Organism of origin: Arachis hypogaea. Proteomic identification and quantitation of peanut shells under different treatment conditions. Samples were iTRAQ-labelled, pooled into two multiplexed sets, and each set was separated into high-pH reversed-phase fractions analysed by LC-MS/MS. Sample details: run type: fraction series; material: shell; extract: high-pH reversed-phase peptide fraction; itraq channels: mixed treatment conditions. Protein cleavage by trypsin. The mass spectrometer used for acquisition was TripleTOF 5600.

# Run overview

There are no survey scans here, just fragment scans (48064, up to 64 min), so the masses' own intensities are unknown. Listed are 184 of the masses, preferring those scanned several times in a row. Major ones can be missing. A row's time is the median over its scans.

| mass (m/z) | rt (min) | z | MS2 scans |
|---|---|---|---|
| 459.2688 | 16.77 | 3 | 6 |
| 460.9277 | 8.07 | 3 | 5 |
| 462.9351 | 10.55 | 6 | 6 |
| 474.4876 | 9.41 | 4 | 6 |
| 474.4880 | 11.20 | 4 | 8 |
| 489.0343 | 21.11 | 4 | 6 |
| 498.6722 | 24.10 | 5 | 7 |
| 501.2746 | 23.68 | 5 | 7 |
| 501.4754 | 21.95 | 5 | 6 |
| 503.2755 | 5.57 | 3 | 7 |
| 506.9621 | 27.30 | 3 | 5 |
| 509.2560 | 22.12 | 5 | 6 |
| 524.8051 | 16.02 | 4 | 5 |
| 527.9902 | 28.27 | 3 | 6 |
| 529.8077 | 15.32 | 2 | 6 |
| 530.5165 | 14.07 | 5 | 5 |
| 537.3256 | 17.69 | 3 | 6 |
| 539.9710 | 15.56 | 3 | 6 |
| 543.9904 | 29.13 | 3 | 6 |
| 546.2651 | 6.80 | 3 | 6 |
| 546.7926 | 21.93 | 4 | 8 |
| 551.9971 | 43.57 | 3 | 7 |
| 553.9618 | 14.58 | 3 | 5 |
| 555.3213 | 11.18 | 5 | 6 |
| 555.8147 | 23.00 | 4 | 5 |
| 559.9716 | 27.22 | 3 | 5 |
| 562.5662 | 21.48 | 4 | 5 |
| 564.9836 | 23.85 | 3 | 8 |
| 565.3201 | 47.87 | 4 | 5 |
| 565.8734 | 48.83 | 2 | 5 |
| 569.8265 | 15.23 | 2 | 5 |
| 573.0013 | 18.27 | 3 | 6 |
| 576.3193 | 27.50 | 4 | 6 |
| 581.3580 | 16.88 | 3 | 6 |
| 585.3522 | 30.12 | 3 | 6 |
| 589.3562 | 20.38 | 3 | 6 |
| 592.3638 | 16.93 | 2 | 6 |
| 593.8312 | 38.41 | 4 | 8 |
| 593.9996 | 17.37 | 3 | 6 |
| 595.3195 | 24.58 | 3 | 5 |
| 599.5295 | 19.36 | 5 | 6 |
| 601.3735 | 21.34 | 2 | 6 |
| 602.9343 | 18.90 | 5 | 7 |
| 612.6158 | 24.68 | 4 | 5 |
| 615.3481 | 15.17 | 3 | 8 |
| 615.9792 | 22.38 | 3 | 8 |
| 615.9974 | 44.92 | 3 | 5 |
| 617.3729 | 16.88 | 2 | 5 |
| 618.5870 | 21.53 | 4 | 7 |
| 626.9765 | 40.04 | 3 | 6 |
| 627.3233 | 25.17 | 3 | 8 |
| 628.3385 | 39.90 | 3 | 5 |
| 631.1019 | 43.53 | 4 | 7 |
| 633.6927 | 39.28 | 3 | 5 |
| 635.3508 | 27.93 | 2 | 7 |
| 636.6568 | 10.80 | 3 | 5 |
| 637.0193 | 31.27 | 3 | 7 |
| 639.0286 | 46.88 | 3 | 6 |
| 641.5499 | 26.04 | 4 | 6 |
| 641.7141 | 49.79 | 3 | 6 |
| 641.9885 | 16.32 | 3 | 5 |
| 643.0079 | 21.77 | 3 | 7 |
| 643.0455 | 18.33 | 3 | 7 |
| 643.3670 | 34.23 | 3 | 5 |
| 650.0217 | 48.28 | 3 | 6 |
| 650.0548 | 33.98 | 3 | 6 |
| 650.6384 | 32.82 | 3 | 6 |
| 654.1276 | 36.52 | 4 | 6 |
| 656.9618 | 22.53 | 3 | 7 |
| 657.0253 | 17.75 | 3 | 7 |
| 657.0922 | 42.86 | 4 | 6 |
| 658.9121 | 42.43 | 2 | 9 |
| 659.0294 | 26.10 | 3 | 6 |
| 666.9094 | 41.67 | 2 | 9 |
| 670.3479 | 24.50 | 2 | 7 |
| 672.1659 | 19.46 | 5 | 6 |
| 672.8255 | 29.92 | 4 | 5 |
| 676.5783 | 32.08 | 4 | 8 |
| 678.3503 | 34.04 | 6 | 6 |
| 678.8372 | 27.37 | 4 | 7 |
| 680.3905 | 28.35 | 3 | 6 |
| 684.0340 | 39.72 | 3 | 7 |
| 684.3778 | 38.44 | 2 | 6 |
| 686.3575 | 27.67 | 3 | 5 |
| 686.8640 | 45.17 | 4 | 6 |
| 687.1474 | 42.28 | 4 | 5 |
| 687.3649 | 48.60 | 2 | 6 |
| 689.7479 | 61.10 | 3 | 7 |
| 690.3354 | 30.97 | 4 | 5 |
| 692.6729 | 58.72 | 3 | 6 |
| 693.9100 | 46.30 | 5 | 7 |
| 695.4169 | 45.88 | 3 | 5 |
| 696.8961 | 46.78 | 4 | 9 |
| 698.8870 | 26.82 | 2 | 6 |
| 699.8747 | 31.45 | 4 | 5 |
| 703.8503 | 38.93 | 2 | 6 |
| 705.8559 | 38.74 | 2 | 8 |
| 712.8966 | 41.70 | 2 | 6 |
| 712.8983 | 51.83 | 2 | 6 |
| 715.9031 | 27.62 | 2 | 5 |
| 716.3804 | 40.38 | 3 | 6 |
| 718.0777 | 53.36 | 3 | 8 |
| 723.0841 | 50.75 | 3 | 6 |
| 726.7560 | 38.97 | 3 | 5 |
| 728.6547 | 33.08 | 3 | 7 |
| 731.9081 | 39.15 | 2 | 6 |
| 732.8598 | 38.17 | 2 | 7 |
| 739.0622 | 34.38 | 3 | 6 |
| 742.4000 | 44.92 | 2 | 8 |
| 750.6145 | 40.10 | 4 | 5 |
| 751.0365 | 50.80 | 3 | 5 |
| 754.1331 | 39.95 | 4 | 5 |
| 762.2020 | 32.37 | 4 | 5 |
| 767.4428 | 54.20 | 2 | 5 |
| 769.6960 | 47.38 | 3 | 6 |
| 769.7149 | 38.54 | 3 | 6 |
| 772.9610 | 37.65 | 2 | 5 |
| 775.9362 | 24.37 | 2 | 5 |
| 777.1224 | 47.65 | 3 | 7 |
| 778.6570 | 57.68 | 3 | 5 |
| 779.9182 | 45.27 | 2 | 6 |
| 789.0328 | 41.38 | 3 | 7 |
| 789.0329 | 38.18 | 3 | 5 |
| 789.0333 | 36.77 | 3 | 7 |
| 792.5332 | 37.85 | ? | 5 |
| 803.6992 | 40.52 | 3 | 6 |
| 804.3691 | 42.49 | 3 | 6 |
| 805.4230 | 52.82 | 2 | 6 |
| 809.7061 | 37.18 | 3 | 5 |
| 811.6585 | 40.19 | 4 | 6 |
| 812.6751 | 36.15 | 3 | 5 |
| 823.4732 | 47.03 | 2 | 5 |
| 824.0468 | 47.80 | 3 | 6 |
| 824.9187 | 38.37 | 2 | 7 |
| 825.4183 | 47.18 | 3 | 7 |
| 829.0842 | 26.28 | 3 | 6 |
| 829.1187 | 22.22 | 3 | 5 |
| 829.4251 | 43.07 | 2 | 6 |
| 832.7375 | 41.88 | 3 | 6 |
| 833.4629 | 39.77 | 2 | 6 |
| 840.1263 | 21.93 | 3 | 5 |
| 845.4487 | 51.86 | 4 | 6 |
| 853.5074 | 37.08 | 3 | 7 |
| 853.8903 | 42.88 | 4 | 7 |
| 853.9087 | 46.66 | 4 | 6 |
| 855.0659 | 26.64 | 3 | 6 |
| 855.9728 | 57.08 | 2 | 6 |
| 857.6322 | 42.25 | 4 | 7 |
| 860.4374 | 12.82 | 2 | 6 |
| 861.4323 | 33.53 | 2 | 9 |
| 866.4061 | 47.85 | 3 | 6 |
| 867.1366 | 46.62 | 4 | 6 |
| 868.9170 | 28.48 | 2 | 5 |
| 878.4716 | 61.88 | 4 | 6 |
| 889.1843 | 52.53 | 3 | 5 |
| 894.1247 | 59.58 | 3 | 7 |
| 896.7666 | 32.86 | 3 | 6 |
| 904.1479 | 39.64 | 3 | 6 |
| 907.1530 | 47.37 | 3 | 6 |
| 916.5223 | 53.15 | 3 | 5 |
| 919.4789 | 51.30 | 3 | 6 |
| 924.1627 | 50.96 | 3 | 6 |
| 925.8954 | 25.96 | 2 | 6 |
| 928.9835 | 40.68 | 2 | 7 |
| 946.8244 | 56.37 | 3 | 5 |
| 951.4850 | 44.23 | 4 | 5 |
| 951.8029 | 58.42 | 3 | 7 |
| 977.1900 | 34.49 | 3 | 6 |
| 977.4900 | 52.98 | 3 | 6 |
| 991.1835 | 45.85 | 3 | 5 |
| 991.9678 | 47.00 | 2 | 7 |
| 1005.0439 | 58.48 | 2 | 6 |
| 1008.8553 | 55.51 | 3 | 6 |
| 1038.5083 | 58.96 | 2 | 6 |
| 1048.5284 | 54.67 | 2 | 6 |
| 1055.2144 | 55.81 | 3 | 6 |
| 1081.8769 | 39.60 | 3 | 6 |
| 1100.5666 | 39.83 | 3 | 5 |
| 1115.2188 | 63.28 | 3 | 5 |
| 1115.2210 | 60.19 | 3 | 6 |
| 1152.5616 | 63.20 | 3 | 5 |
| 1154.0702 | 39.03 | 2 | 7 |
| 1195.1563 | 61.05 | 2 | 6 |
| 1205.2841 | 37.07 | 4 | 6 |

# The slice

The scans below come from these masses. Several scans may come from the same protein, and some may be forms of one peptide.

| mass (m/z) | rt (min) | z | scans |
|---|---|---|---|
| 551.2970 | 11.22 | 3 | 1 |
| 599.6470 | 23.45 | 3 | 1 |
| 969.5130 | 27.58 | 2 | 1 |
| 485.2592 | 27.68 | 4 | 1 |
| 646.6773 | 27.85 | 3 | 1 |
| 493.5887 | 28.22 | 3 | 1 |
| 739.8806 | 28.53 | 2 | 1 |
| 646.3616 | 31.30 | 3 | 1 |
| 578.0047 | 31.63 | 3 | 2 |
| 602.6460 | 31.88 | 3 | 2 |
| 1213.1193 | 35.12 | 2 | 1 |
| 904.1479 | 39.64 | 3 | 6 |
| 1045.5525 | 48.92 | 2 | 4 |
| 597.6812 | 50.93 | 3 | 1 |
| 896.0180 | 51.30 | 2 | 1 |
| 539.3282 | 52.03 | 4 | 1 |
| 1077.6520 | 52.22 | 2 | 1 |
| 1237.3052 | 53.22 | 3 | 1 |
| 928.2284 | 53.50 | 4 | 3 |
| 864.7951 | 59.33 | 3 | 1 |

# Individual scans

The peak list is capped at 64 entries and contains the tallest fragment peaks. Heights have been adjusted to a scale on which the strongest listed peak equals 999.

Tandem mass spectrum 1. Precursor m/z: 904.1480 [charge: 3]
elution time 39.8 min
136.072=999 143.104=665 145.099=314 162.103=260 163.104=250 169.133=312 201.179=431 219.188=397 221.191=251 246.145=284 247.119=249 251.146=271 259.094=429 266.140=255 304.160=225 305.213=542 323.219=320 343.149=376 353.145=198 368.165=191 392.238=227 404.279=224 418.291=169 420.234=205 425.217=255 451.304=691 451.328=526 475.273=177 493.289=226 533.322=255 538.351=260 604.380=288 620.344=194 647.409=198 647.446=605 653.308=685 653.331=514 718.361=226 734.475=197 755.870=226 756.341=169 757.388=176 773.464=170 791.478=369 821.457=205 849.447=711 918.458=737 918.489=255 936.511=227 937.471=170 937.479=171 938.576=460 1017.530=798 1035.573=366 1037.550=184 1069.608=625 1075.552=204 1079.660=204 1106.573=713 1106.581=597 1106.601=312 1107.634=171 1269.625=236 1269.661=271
Ion assignments: 1017.530 is b7-H2O, 918.458 is b6-H2O, 849.447 is b5, 1069.608 is y7, 647.446 is y3, 1106.581 is b8, 305.213 is tag ion, 653.331 is b3, 938.576 is y6, 791.478 is y5, 1269.661 is b9, 392.238 is b1, 493.289 is b2, 821.457 is a5, 734.475 is y4, 475.273 is b2-H2O
Assignment: [+304.2054]-STC[+57.0215]PVSVAYTTGLMFGSPVK[+304.2054] - 99%
From: Uncharacterized protein (Ahy_B05g074259, A0A444YYC7)

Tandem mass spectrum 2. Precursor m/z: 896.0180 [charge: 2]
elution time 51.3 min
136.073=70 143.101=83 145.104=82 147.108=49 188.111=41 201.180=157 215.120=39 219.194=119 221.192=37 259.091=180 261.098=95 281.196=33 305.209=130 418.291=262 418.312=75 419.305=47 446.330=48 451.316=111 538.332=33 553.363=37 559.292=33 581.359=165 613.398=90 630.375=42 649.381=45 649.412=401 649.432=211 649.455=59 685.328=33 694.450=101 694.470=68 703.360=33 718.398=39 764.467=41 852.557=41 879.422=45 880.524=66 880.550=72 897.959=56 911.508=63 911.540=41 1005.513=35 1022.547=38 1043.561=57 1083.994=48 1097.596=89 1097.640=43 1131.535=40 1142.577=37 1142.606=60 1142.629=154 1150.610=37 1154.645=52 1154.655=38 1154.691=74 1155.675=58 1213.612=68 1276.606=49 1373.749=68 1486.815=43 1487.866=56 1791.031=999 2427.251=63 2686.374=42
Ion assignments: 1791.031 is prec, 649.412 is y3, 418.291 is b1, 581.359 is b2, 1142.629 is b6, 451.316 is y1, 694.450 is b3, 1097.596 is y6, 136.073 is imm Y, 1373.749 is y8, 880.524 is b4, 911.508 is y5, 553.363 is a2
Assignment: [+304.2054]-IYLWFDPTK[+304.2054] - 99%
From: Xyloglucan endotransglucosylase/hydrolase (Ahy_B06g084386, A0A444YRT1)

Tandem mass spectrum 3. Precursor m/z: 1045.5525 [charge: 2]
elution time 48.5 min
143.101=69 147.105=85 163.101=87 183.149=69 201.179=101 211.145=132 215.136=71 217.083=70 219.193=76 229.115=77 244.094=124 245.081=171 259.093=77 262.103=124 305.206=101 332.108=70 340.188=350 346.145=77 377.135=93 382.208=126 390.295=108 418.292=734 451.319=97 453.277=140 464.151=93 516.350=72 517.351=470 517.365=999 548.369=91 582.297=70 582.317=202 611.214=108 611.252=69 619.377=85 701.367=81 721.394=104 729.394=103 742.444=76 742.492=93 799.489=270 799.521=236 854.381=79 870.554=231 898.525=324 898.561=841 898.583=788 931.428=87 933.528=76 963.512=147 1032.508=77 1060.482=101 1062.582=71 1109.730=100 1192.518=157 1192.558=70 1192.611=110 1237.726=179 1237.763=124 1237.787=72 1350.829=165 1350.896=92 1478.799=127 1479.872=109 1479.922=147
Ion assignments: 517.365 is b2, 898.561 is b6, 418.292 is b1, 340.188 is PLE internal, 799.489 is b5, 245.081 is y2-NH3, 1350.829 is b10, 1192.518 is y10, 382.208 is VPQG internal, 1237.763 is b9, 244.094 is y2-H2O, 262.103 is y2, 1479.872 is b11, 390.295 is a1, 377.135 is y3, 332.108 is SDE internal
Assignment: [+304.2054]-IVPQGVPLEIEFSDEN - 99%
From: Uncharacterized protein (Ahy_B05g074259, A0A444YYC7)

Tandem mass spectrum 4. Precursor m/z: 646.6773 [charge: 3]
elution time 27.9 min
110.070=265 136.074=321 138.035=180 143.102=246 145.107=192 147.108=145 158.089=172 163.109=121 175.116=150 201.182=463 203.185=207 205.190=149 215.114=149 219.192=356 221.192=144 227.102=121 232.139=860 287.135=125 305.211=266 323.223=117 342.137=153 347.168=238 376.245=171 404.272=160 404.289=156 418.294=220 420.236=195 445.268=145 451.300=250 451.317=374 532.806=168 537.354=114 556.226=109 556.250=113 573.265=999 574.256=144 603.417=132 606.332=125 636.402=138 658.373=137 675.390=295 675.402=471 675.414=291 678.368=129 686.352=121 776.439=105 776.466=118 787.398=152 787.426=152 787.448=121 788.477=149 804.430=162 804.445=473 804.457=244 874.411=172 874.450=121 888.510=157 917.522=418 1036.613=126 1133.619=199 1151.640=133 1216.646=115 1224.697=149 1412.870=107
Ion assignments: 573.265 is y5, 232.139 is y2, 917.522 is b5, 675.414 is b3, 305.211 is tag ion, 804.457 is b4, 347.168 is y3, 1133.619 is b7-H2O, 158.089 is y1-NH3, 874.411 is y8, 532.806 is b6 2+, 787.398 is y7, 787.426 is b4-NH3, 175.116 is y1, 215.114 is y2-NH3, 658.373 is b3-NH3, 1151.640 is b7, 287.135 is y5 2+, 686.352 is y6, 556.226 is y5-NH3
Assignment: [+304.2054]-RVDELFSTIPEDGR - 99%
From: NAD(P)-binding domain-containing protein (Ahy_B03g068348, A0A445A9P7)

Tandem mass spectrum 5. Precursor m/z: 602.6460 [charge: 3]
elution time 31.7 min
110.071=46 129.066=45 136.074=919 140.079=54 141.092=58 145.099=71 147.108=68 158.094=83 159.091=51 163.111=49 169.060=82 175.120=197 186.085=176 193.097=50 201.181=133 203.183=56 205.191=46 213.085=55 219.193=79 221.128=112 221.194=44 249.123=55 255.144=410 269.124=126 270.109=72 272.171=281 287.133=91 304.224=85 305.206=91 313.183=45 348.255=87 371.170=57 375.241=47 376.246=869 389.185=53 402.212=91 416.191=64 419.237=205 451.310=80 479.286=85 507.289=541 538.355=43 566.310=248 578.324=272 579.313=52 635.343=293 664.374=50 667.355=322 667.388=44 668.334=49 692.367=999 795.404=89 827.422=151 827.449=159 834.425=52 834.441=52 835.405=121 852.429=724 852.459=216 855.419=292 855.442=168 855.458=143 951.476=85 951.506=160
Ion assignments: 692.367 is b5, 136.074 is imm Y, 376.246 is b1, 852.429 is y7, 507.289 is b2, 255.144 is y2-NH3, 667.355 is y5, 635.343 is b4, 272.171 is y2, 578.324 is b3, 566.310 is y4, 419.237 is y3, 175.120 is y1, 186.085 is GQ internal, 855.442 is b6, 951.506 is y8, 269.124 is GQT-H2O internal, 835.405 is y7-NH3, 221.128 is TF-CO internal, 402.212 is y3-NH3, 287.133 is GQT internal, 795.404 is y6, 348.255 is a1, 479.286 is a2, 158.094 is y1-NH3, 249.123 is TF internal, 834.425 is y7-H2O, 664.374 is a5, 129.066 is AG internal
Assignment: [+304.2054]-AMAGGYVGQTFFPR - 99%
From: UBC core domain-containing protein (Ahy_B05g079433, A0A444Z9T6)

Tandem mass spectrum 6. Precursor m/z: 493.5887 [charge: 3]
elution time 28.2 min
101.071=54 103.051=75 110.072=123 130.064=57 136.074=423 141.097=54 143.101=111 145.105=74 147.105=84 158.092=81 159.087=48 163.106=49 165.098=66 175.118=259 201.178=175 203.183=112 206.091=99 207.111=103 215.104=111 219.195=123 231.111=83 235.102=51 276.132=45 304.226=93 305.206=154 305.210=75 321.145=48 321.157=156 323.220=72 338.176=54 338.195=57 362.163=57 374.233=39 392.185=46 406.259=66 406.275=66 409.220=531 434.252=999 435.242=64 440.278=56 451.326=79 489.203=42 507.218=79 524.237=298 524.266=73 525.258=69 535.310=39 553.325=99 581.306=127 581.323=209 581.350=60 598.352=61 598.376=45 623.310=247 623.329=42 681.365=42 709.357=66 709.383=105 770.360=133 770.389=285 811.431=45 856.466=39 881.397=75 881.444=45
Ion assignments: 434.252 is b1, 409.220 is y3, 136.074 is imm Y, 524.237 is y4, 770.389 is y6, 175.118 is y1, 623.310 is y5, 581.323 is b2, 321.157 is y2-NH3, 215.104 is VD internal, 709.383 is b3, 553.325 is a2, 158.092 is y1-NH3, 507.218 is y4-NH3, 305.210 is tag ion, 406.259 is a1, 101.071 is imm Q, 338.176 is y2, 276.132 is FQ internal, 856.466 is b4
Assignment: [+304.2054]-EFQFVDAYR - 99%
From: Pantothenate kinase 2 (Ahy_B10g105304, A0A444X7N7)

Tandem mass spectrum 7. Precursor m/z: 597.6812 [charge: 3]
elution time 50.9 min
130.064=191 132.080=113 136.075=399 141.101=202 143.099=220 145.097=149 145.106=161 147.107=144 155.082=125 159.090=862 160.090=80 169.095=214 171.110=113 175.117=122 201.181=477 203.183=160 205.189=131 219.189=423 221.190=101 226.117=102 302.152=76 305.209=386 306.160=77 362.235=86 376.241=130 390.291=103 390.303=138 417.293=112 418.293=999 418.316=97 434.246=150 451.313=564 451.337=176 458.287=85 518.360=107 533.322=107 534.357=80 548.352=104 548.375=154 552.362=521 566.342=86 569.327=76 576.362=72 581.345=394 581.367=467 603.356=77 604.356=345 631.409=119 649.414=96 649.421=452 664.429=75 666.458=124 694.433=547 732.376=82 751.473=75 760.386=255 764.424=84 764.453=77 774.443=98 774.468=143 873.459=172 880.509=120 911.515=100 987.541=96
Same neutral mass as scan 2, at another charge and at about the same time. Recurring here: scan 2's b1, b2, b4, y1, y3 and y5.
Ion assignments: 418.293 is b1, 159.090 is imm W, 451.313 is y1, 694.433 is b3, 552.362 is y2, 581.367 is b2, 649.421 is y3, 136.075 is imm Y, 305.209 is tag ion, 390.303 is a1, 666.458 is a3, 880.509 is b4, 631.409 is y3-H2O, 911.515 is y5, 534.357 is y2-H2O, 764.453 is y4
Assignment: [+304.2054]-IYLWFDPTK[+304.2054] - 99%
From: Xyloglucan endotransglucosylase/hydrolase (Ahy_B06g084386, A0A444YRT1)

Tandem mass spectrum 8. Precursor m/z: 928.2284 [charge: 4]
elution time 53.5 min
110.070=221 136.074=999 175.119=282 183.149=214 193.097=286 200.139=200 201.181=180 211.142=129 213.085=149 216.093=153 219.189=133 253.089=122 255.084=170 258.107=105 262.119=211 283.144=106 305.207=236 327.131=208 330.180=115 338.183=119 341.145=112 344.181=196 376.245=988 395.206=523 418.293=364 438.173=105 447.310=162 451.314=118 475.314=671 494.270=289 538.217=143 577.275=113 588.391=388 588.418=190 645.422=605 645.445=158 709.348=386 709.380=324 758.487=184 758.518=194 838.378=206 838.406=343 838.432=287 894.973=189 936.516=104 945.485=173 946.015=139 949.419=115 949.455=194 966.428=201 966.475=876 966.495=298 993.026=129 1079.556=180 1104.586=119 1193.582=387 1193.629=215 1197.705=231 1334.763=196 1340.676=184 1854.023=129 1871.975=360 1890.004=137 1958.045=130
Ion assignments: 136.074 is imm Y, 376.245 is b1, 966.475 is y8, 475.314 is b2, 645.422 is b4, 395.206 is y3, 588.391 is b3, 1193.582 is y10, 1871.975 is b16-H2O, 838.406 is y7, 494.270 is y4, 175.119 is y1, 1197.705 is b10, 110.070 is imm H, 183.149 is PL-CO internal, 262.119 is FN internal, 1334.763 is b11, 758.518 is b5, 949.455 is y8-NH3, 894.973 is b15 2+, 1340.676 is y11, 1079.556 is y9, 213.085 is PD internal, 1890.004 is b16, 211.142 is PL internal, 993.026 is b17-H2O 2+, 338.183 is y2, 341.145 is PDQ internal, 258.107 is QE internal, 936.516 is b16-H2O 2+
Assignment: [+304.2054]-AVLGIGGPLDHPDQNTLFGYFNIQESQVGYR - 99%
From: a variant or close relative of Uncharacterized protein (Ahy_B05g074259, A0A444YYC7)

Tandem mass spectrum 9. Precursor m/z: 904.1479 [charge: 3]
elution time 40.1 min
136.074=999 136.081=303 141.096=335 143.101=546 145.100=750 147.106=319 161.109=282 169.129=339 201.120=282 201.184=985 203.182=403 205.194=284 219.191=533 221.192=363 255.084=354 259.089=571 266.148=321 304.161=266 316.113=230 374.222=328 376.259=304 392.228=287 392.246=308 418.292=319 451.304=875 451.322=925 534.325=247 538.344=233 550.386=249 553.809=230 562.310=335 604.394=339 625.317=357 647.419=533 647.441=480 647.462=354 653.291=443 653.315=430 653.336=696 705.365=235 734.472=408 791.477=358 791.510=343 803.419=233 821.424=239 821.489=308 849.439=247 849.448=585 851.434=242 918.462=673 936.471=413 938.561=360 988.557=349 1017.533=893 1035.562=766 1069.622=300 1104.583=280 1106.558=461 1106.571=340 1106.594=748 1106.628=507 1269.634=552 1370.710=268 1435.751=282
The same precursor as scan 1 and at about the same time. Recurring here: that scan's b1, b5, b8, b9, y3, y4, y6 and y7.
Ion assignments: 136.074 is imm Y, 451.322 is y1, 1017.533 is b7-H2O, 1035.562 is b7, 918.462 is b6-H2O, 849.448 is b5, 1269.634 is b9, 647.441 is y3, 653.315 is b3, 936.471 is b6, 734.472 is y4, 938.561 is y6, 625.317 is a3, 1106.571 is b8, 392.246 is b1, 1069.622 is y7, 1370.710 is b10, 550.386 is y2
Assignment: [+304.2054]-STC[+57.0215]PVSVAYTTGLMFGSPVK[+304.2054] - 99%
From: Uncharacterized protein (Ahy_B05g074259, A0A444YYC7)

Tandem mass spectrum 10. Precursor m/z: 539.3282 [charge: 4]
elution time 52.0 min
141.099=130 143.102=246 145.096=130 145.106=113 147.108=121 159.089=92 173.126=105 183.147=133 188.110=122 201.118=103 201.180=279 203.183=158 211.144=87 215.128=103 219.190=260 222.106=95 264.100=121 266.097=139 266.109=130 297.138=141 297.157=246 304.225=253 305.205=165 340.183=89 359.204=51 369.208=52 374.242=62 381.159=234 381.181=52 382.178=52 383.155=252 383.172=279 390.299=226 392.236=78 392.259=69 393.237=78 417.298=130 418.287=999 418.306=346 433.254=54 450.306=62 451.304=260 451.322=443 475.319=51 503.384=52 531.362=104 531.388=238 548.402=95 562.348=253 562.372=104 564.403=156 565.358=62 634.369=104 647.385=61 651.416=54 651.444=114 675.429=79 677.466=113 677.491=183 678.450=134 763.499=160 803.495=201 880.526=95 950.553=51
Ion assignments: 451.322 is y1, 418.306 is b1, 531.388 is b2, 390.299 is a1, 564.403 is y2, 678.450 is b3, 651.444 is y3, 880.526 is b5, 503.384 is a2
Assignment: [+304.2054]-LIFSDPAQTLISLK[+304.2054] - 90%
From: TBCC domain-containing protein 1 (Ahy_A06g026663, A0A445CL94)

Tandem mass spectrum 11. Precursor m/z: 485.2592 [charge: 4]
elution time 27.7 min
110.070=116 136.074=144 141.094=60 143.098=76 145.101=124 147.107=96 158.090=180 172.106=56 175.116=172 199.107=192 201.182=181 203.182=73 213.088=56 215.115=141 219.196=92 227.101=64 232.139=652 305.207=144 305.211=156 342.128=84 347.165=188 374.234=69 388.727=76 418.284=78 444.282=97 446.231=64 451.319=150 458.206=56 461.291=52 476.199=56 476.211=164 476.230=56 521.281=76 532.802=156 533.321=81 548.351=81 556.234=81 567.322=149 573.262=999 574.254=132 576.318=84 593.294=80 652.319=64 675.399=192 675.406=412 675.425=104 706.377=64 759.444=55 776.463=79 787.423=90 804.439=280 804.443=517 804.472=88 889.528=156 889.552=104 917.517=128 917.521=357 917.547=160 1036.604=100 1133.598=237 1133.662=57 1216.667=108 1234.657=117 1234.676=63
Same neutral mass as scan 4, in a different charge state and at about the same time. The peaks in common include scan 4's b3, b4, b6 2+, y1, y2, y3 and y5.
Ion assignments: 573.262 is y5, 232.139 is y2, 804.443 is b4, 675.406 is b3, 199.107 is PE-CO internal, 347.165 is y3, 158.090 is y1-NH3, 175.116 is y1, 476.211 is y4, 917.547 is b5, 305.211 is tag ion, 532.802 is b6 2+, 567.322 is b7-H2O 2+, 215.115 is y2-NH3, 787.423 is b4-NH3, 576.318 is b7 2+, 342.128 is PED internal, 556.234 is y5-NH3, 227.101 is PE internal, 1234.676 is b8-H2O, 458.206 is y4-H2O
Assignment: [+304.2054]-RVDELFSTIPEDGR - 99%
From: NAD(P)-binding domain-containing protein (Ahy_B03g068348, A0A445A9P7)

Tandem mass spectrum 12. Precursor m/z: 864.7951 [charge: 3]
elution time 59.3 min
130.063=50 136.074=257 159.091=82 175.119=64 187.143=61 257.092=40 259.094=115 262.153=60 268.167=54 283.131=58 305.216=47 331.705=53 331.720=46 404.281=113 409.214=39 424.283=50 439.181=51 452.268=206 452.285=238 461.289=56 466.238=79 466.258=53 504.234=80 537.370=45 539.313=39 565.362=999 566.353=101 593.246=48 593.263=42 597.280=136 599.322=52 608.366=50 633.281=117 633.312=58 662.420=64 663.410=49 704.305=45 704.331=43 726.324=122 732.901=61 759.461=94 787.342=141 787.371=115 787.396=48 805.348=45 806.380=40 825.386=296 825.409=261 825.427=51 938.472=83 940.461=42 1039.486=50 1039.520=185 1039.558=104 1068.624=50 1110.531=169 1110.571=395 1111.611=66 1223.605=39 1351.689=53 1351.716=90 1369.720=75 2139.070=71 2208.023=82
Ion assignments: 565.362 is b2, 1110.571 is y10, 825.386 is y7, 452.285 is b1, 1039.520 is y9, 597.280 is y5, 726.324 is y6, 633.281 is PPPPDE internal, 759.461 is b4, 1351.716 is b10-H2O, 938.472 is y8, 466.238 is y4, 1369.720 is b10, 175.119 is y1, 662.420 is b3, 262.153 is y2, 439.181 is PPDE internal, 424.283 is a1, 1068.624 is b7, 537.370 is a2, 409.214 is y3
Assignment: [+304.2054]-FIPPPPDEATIATIVEMGFSR - 99%
From: HECT-type E3 ubiquitin transferase (Ahy_A03g010371, A0A445DLX6)

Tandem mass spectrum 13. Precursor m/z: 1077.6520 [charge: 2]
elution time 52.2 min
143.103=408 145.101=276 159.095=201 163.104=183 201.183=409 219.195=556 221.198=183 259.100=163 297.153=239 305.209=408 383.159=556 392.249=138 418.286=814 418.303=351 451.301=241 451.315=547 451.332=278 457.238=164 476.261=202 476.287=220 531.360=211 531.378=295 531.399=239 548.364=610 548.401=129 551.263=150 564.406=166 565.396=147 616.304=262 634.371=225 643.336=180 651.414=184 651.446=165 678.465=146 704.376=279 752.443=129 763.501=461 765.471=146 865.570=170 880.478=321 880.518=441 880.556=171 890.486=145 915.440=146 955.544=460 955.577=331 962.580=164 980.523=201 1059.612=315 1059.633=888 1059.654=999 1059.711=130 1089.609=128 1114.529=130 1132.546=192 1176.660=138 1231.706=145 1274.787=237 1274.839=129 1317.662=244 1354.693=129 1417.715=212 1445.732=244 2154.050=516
Same neutral mass as scan 10, at another charge and at about the same time. Shared peaks include that scan's b1, b2, b5, y1, y2 and y3.
Ion assignments: 451.315 is y1, 880.518 is b5, 418.303 is b1, 531.378 is b2, 1274.787 is y9, 564.406 is y2, 651.446 is y3, 765.471 is b4, 1176.660 is b8
Assignment: [+304.2054]-LIFSDPAQTLISLK[+304.2054] - 90%
From: TBCC domain-containing protein 1 (Ahy_A06g026663, A0A445CL94)

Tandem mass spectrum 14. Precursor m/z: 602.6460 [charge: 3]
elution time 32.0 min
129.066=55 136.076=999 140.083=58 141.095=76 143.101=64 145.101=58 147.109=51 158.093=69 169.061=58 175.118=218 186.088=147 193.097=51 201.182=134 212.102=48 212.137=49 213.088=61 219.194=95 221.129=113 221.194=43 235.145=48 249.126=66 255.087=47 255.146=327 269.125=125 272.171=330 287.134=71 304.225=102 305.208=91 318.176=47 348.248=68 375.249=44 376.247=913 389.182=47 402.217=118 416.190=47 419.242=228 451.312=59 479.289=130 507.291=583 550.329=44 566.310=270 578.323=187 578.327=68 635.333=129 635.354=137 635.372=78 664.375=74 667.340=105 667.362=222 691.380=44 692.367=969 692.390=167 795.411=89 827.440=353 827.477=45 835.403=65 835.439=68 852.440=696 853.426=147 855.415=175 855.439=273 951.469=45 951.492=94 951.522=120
The same precursor as scan 5 and at about the same time. Shared peaks include scan 5's y1, y2, y3, y4, y5, y6, y7 and y8.
Ion assignments: 136.076 is imm Y, 692.367 is b5, 376.247 is b1, 852.440 is y7, 507.291 is b2, 827.440 is a6, 272.171 is y2, 255.146 is y2-NH3, 855.439 is b6, 566.310 is y4, 419.242 is y3, 667.362 is y5, 175.118 is y1, 186.088 is GQ internal, 635.354 is b4, 479.289 is a2, 269.125 is GQT-H2O internal, 402.217 is y3-NH3, 221.129 is TF-CO internal, 951.492 is y8, 795.411 is y6, 664.375 is a5, 287.134 is GQT internal, 158.093 is y1-NH3, 578.327 is b3, 348.248 is a1, 249.126 is TF internal, 835.403 is y7-NH3, 129.066 is AG internal, 550.329 is a3
Assignment: [+304.2054]-AMAGGYVGQTFFPR - 99%
From: UBC core domain-containing protein (Ahy_B05g079433, A0A444Z9T6)

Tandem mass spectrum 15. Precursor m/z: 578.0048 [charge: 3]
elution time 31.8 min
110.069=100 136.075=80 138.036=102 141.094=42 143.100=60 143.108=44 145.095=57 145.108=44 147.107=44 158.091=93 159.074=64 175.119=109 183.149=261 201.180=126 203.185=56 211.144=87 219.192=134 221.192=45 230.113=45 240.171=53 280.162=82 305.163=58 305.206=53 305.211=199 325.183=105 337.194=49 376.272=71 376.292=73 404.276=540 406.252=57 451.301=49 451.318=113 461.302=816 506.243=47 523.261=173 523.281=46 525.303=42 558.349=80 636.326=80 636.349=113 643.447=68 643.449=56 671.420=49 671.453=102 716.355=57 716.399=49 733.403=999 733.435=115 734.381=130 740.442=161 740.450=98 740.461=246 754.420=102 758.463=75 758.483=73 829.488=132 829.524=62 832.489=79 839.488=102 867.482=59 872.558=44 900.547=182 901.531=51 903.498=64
Ion assignments: 733.403 is y6, 461.302 is b2, 404.276 is b1, 183.149 is PI-CO internal, 740.461 is b5-H2O, 305.211 is tag ion, 900.547 is b7, 523.261 is y4, 636.349 is y5, 175.119 is y1, 158.091 is y1-NH3, 211.144 is PI internal, 558.349 is b3, 758.463 is b5, 376.292 is a1, 159.074 is SA internal, 903.498 is y8, 829.524 is b6, 305.163 is y2-NH3, 506.243 is y4-NH3, 230.113 is SAA internal
Assignment: [+304.2054]-VGPISAAVPINSFR - 99%
From: Histone-lysine N-methyltransferase (Ahy_B06g083715, A0A444YQF6)

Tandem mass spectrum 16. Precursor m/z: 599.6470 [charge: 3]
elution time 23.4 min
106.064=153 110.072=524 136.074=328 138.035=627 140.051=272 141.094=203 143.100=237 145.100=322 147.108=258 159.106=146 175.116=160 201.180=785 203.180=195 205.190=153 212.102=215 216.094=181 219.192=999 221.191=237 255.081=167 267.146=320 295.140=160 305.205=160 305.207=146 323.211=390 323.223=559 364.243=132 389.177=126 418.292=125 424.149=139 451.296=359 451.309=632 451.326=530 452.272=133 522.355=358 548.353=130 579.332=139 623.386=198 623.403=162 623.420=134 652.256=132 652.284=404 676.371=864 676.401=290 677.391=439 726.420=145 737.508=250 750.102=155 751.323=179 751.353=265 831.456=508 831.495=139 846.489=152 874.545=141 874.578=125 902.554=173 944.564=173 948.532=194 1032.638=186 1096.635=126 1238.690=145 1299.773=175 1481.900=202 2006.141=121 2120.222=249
Ion assignments: 676.371 is y5, 110.072 is imm H, 136.074 is imm Y, 212.102 is b4 2+, 751.323 is b7, 175.116 is y1, 846.489 is y7, 579.332 is y4, 652.256 is b6
Assignment: DIHGNDVVTGIPYQIR - 75% / none of these - 25%
From: Uncharacterized protein (Ahy_B05g074259, A0A444YYC7), if the peptide is right

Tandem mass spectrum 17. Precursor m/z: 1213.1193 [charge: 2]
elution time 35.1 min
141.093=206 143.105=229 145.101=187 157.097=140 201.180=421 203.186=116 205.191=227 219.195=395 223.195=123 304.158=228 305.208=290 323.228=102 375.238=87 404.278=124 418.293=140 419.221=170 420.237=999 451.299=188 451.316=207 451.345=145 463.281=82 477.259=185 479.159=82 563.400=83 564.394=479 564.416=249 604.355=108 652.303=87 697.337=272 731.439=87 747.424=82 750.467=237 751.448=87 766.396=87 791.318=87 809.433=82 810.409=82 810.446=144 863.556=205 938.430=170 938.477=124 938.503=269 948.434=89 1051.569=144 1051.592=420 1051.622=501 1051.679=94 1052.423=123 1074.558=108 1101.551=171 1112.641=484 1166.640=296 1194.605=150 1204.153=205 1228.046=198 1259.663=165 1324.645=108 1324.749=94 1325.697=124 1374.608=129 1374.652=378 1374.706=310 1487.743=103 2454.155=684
Ion assignments: 420.237 is b1, 1051.622 is y7, 564.394 is y2, 1374.652 is b10, 1166.640 is y8, 697.337 is b4, 750.467 is y4, 451.316 is y1, 863.556 is y5, 477.259 is b2, 1101.551 is b7, 810.446 is b5, 938.477 is b6, 1487.743 is y11
Assignment: [+304.2054]-N[+0.9840]GGYLQYSAN[+0.9840]GMLADLK[+304.2054] - 99%
From: Histone-lysine N-methyltransferase (Ahy_B06g083715, A0A444YQF6)

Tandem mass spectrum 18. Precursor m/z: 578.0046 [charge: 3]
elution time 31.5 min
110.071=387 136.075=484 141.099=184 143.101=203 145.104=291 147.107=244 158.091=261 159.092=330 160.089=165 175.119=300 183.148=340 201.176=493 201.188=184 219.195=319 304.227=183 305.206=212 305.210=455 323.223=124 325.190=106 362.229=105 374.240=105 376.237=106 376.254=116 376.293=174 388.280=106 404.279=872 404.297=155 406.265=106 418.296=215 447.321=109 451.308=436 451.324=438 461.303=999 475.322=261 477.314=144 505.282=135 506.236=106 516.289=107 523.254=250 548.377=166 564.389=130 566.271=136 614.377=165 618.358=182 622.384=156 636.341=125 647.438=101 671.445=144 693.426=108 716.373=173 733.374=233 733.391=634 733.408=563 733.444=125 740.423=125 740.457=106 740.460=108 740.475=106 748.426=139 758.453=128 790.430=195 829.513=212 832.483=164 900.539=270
Same precursor as scan 15 and at about the same time. Recurring here: that scan's b1, b2, b6, b7, y1, y4, y5 and y6.
Ion assignments: 461.303 is b2, 404.279 is b1, 733.391 is y6, 305.210 is tag ion, 175.119 is y1, 900.539 is b7, 158.091 is y1-NH3, 523.254 is y4, 829.513 is b6, 376.293 is a1, 716.373 is y6-NH3, 832.483 is y7, 671.445 is b4, 636.341 is y5, 740.460 is b5-H2O, 506.236 is y4-NH3
Assignment: [+304.2054]-VGPISAAVPINSFR - 99%
From: Histone-lysine N-methyltransferase (Ahy_B06g083715, A0A444YQF6)

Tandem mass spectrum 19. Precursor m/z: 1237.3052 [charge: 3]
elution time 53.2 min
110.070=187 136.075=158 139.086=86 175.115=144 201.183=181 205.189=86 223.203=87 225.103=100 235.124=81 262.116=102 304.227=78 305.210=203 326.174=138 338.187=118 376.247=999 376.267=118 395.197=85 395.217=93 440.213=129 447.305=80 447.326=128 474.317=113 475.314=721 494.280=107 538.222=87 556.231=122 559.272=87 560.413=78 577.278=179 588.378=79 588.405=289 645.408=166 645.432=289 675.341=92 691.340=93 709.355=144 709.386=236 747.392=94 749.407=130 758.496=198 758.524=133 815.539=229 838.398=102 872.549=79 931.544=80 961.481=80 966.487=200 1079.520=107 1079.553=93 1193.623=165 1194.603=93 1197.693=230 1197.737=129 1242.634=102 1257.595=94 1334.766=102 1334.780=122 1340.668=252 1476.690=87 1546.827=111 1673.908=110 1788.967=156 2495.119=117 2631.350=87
Same neutral mass as scan 8, at another charge and at about the same time. Shared peaks include scan 8's b10, b11, y2, y3, y4, y7, y9 and y11.
Ion assignments: 376.247 is b1, 475.314 is b2, 588.405 is b3, 645.432 is b4, 1340.668 is y11, 1197.693 is b10, 815.539 is b6, 305.210 is tag ion, 758.496 is b5, 110.070 is imm H, 136.075 is imm Y, 1788.967 is b15, 709.355 is y6, 447.326 is a2, 1334.780 is b11, 338.187 is y2, 1546.827 is b13, 494.280 is y4, 838.398 is y7, 262.116 is FN internal, 1079.553 is y9, 691.340 is y6-H2O, 1476.690 is y26 2+, 2631.350 is b22, 395.197 is y3, 961.481 is y16 2+, 872.549 is b7, 560.413 is a3
Assignment: [+304.2054]-AVLGIGGPLDHPDQNTLFGYFNIQESQVGYR - 99%
From: a variant or close relative of Uncharacterized protein (Ahy_B05g074259, A0A444YYC7)

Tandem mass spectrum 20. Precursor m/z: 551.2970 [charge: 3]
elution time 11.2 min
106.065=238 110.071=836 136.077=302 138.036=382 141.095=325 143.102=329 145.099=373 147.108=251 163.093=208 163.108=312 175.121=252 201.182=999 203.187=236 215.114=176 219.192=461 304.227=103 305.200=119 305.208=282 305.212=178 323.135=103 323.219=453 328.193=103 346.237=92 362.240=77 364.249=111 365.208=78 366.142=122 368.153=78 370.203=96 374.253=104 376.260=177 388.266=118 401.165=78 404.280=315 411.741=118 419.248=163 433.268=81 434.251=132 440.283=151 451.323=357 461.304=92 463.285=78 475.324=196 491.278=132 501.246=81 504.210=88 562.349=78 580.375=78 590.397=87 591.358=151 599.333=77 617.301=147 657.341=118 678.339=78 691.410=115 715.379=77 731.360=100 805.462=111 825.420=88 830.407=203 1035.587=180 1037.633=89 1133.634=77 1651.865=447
Ion assignments: 175.121 is y1, 830.407 is y7, 1035.587 is b6, 305.212 is tag ion, 591.358 is b2-NH3, 617.301 is y5, 411.741 is b4 2+, 805.462 is b4-NH3
Assignment: [+304.2054]-FRVDVNAQENR - 30% / none of these - 70%
From: U4/U6 small nuclear ribonucleoprotein (DS421_19g669200, A0A6B9VDW3), if the peptide is right

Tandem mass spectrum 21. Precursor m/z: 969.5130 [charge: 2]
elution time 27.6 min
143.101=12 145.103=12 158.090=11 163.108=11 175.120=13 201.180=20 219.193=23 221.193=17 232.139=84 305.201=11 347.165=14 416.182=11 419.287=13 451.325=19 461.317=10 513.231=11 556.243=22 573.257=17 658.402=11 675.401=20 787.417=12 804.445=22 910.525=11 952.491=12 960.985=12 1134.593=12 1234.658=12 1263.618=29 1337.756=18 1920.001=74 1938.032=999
Same neutral mass as scan 4, at another charge and at about the same time. Recurring here: scan 4's b3, b4, y1, y2, y3 and y5.
Ion assignments: 232.139 is y2, 1263.618 is y11, 804.445 is b4, 556.243 is y5-NH3, 675.401 is b3, 573.257 is y5, 347.165 is y3, 175.120 is y1, 787.417 is b4-NH3, 1134.593 is y10, 960.985 is prec-NH3 2+, 1234.658 is b8-H2O, 158.090 is y1-NH3, 461.317 is b1
Assignment: [+304.2054]-RVDELFSTIPEDGR - 99%
From: NAD(P)-binding domain-containing protein (Ahy_B03g068348, A0A445A9P7)

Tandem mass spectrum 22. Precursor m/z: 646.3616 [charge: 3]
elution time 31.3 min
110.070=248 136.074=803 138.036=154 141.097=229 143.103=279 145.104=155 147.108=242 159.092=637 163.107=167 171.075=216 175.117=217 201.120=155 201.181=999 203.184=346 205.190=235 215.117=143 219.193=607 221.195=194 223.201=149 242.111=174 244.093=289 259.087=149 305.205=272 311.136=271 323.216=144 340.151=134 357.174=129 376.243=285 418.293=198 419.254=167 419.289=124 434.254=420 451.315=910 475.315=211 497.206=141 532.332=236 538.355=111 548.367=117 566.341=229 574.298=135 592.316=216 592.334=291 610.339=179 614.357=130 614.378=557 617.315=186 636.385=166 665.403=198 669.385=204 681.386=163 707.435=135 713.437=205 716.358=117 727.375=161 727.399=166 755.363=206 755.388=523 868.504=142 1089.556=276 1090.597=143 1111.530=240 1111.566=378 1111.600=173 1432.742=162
Ion assignments: 451.315 is y1, 136.074 is imm Y, 614.378 is y2, 755.388 is b4, 434.254 is b1, 1111.566 is b7, 592.316 is b3, 713.437 is y3, 357.174 is LQD internal
Assignment: [+304.2054]-ETGYLQDLVYK[+304.2054] - 99%
From: Maintenance of Photosystem II under High light 2 C-terminal domain-containing protein (Ahy_A01g001227, A0A445EMH0)

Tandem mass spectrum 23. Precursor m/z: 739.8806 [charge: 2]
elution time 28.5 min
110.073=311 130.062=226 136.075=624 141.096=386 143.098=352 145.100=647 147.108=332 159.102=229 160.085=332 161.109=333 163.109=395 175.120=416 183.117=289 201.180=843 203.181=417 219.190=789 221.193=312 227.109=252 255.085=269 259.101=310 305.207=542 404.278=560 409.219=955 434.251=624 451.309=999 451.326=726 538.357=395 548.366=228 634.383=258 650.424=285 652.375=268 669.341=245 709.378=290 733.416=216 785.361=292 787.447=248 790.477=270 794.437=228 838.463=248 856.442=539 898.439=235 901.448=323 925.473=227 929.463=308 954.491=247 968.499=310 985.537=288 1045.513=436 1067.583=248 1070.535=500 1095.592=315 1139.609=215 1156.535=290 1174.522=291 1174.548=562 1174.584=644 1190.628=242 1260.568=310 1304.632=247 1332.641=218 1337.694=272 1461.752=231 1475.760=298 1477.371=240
Same neutral mass as scan 6, in a different charge state and at about the same time. The peaks in common include that scan's b1, b3, y1 and y3.
Ion assignments: 409.219 is y3, 136.075 is imm Y, 434.251 is b1, 856.442 is b4, 1070.535 is b6, 1045.513 is y8, 175.120 is y1, 709.378 is b3, 1304.632 is b8, 898.439 is y7
Assignment: [+304.2054]-EFQFVDAYR - 99%
From: Pantothenate kinase 2 (Ahy_B10g105304, A0A444X7N7)

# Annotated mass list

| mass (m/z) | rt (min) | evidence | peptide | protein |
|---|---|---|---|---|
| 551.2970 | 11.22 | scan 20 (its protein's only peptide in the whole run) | [+304.2054]-FRVDVNAQENR (only a guess) | U4/U6 small nuclear ribonucleoprotein (A0A6B9VDW3), if the peptide is right (rests on one peptide) |
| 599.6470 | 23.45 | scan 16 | DIHGNDVVTGIPYQIR (uncertain) | Uncharacterized protein (A0A444YYC7), if the peptide is right |
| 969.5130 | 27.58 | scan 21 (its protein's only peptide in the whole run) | [+304.2054]-RVDELFSTIPEDGR | NAD(P)-binding domain-containing protein (A0A445A9P7) (rests on one peptide) |
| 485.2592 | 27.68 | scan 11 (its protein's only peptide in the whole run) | [+304.2054]-RVDELFSTIPEDGR | NAD(P)-binding domain-containing protein (A0A445A9P7) (rests on one peptide) |
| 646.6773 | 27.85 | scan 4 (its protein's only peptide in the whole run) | [+304.2054]-RVDELFSTIPEDGR | NAD(P)-binding domain-containing protein (A0A445A9P7) (rests on one peptide) |
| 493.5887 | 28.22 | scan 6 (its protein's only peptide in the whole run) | [+304.2054]-EFQFVDAYR | Pantothenate kinase 2 (A0A444X7N7) (rests on one peptide) |
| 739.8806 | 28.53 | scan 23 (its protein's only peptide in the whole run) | [+304.2054]-EFQFVDAYR | Pantothenate kinase 2 (A0A444X7N7) (rests on one peptide) |
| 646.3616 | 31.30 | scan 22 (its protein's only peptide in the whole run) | [+304.2054]-ETGYLQDLVYK[+304.2054] | Maintenance of Photosystem II under High light 2 C-terminal domain-containing protein (A0A445EMH0) (rests on one peptide) |
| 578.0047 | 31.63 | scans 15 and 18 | [+304.2054]-VGPISAAVPINSFR | Histone-lysine N-methyltransferase (A0A444YQF6) |
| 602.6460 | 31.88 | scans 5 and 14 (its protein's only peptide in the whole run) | [+304.2054]-AMAGGYVGQTFFPR | UBC core domain-containing protein (A0A444Z9T6) (rests on one peptide) |
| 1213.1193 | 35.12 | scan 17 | [+304.2054]-N[+0.9840]GGYLQYSAN[+0.9840]GMLADLK[+304.2054] | Histone-lysine N-methyltransferase (A0A444YQF6) |
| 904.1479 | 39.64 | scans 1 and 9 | [+304.2054]-STC[+57.0215]PVSVAYTTGLMFGSPVK[+304.2054] | Uncharacterized protein (A0A444YYC7) |
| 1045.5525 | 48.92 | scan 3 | [+304.2054]-IVPQGVPLEIEFSDEN | Uncharacterized protein (A0A444YYC7) |
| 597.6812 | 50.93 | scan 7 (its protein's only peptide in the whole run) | [+304.2054]-IYLWFDPTK[+304.2054] | Xyloglucan endotransglucosylase/hydrolase (A0A444YRT1) (rests on one peptide) |
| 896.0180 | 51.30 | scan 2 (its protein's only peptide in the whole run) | [+304.2054]-IYLWFDPTK[+304.2054] | Xyloglucan endotransglucosylase/hydrolase (A0A444YRT1) (rests on one peptide) |
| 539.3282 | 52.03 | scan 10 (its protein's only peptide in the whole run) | [+304.2054]-LIFSDPAQTLISLK[+304.2054] | TBCC domain-containing protein 1 (A0A445CL94) (rests on one peptide) |
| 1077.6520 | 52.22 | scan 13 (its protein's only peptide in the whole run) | [+304.2054]-LIFSDPAQTLISLK[+304.2054] | TBCC domain-containing protein 1 (A0A445CL94) (rests on one peptide) |
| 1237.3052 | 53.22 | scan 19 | [+304.2054]-AVLGIGGPLDHPDQNTLFGYFNIQESQVGYR | a variant or close relative of Uncharacterized protein (A0A444YYC7) |
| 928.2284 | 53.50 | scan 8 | [+304.2054]-AVLGIGGPLDHPDQNTLFGYFNIQESQVGYR | a variant or close relative of Uncharacterized protein (A0A444YYC7) |
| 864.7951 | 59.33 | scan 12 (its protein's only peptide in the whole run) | [+304.2054]-FIPPPPDEATIATIVEMGFSR | HECT-type E3 ubiquitin transferase (A0A445DLX6) (rests on one peptide) |

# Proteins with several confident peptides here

- Scans 1, 3, 8, 9 and 19: 3 peptides of Uncharacterized protein (Ahy_B05g074259, A0A444YYC7) or of its close relatives. Scan 16 may belong here too.
- Scans 15, 17 and 18: 2 peptides of Histone-lysine N-methyltransferase (Ahy_B06g083715, A0A444YQF6). These scans cover residues 96-109 and 493-509 of its 697 residues.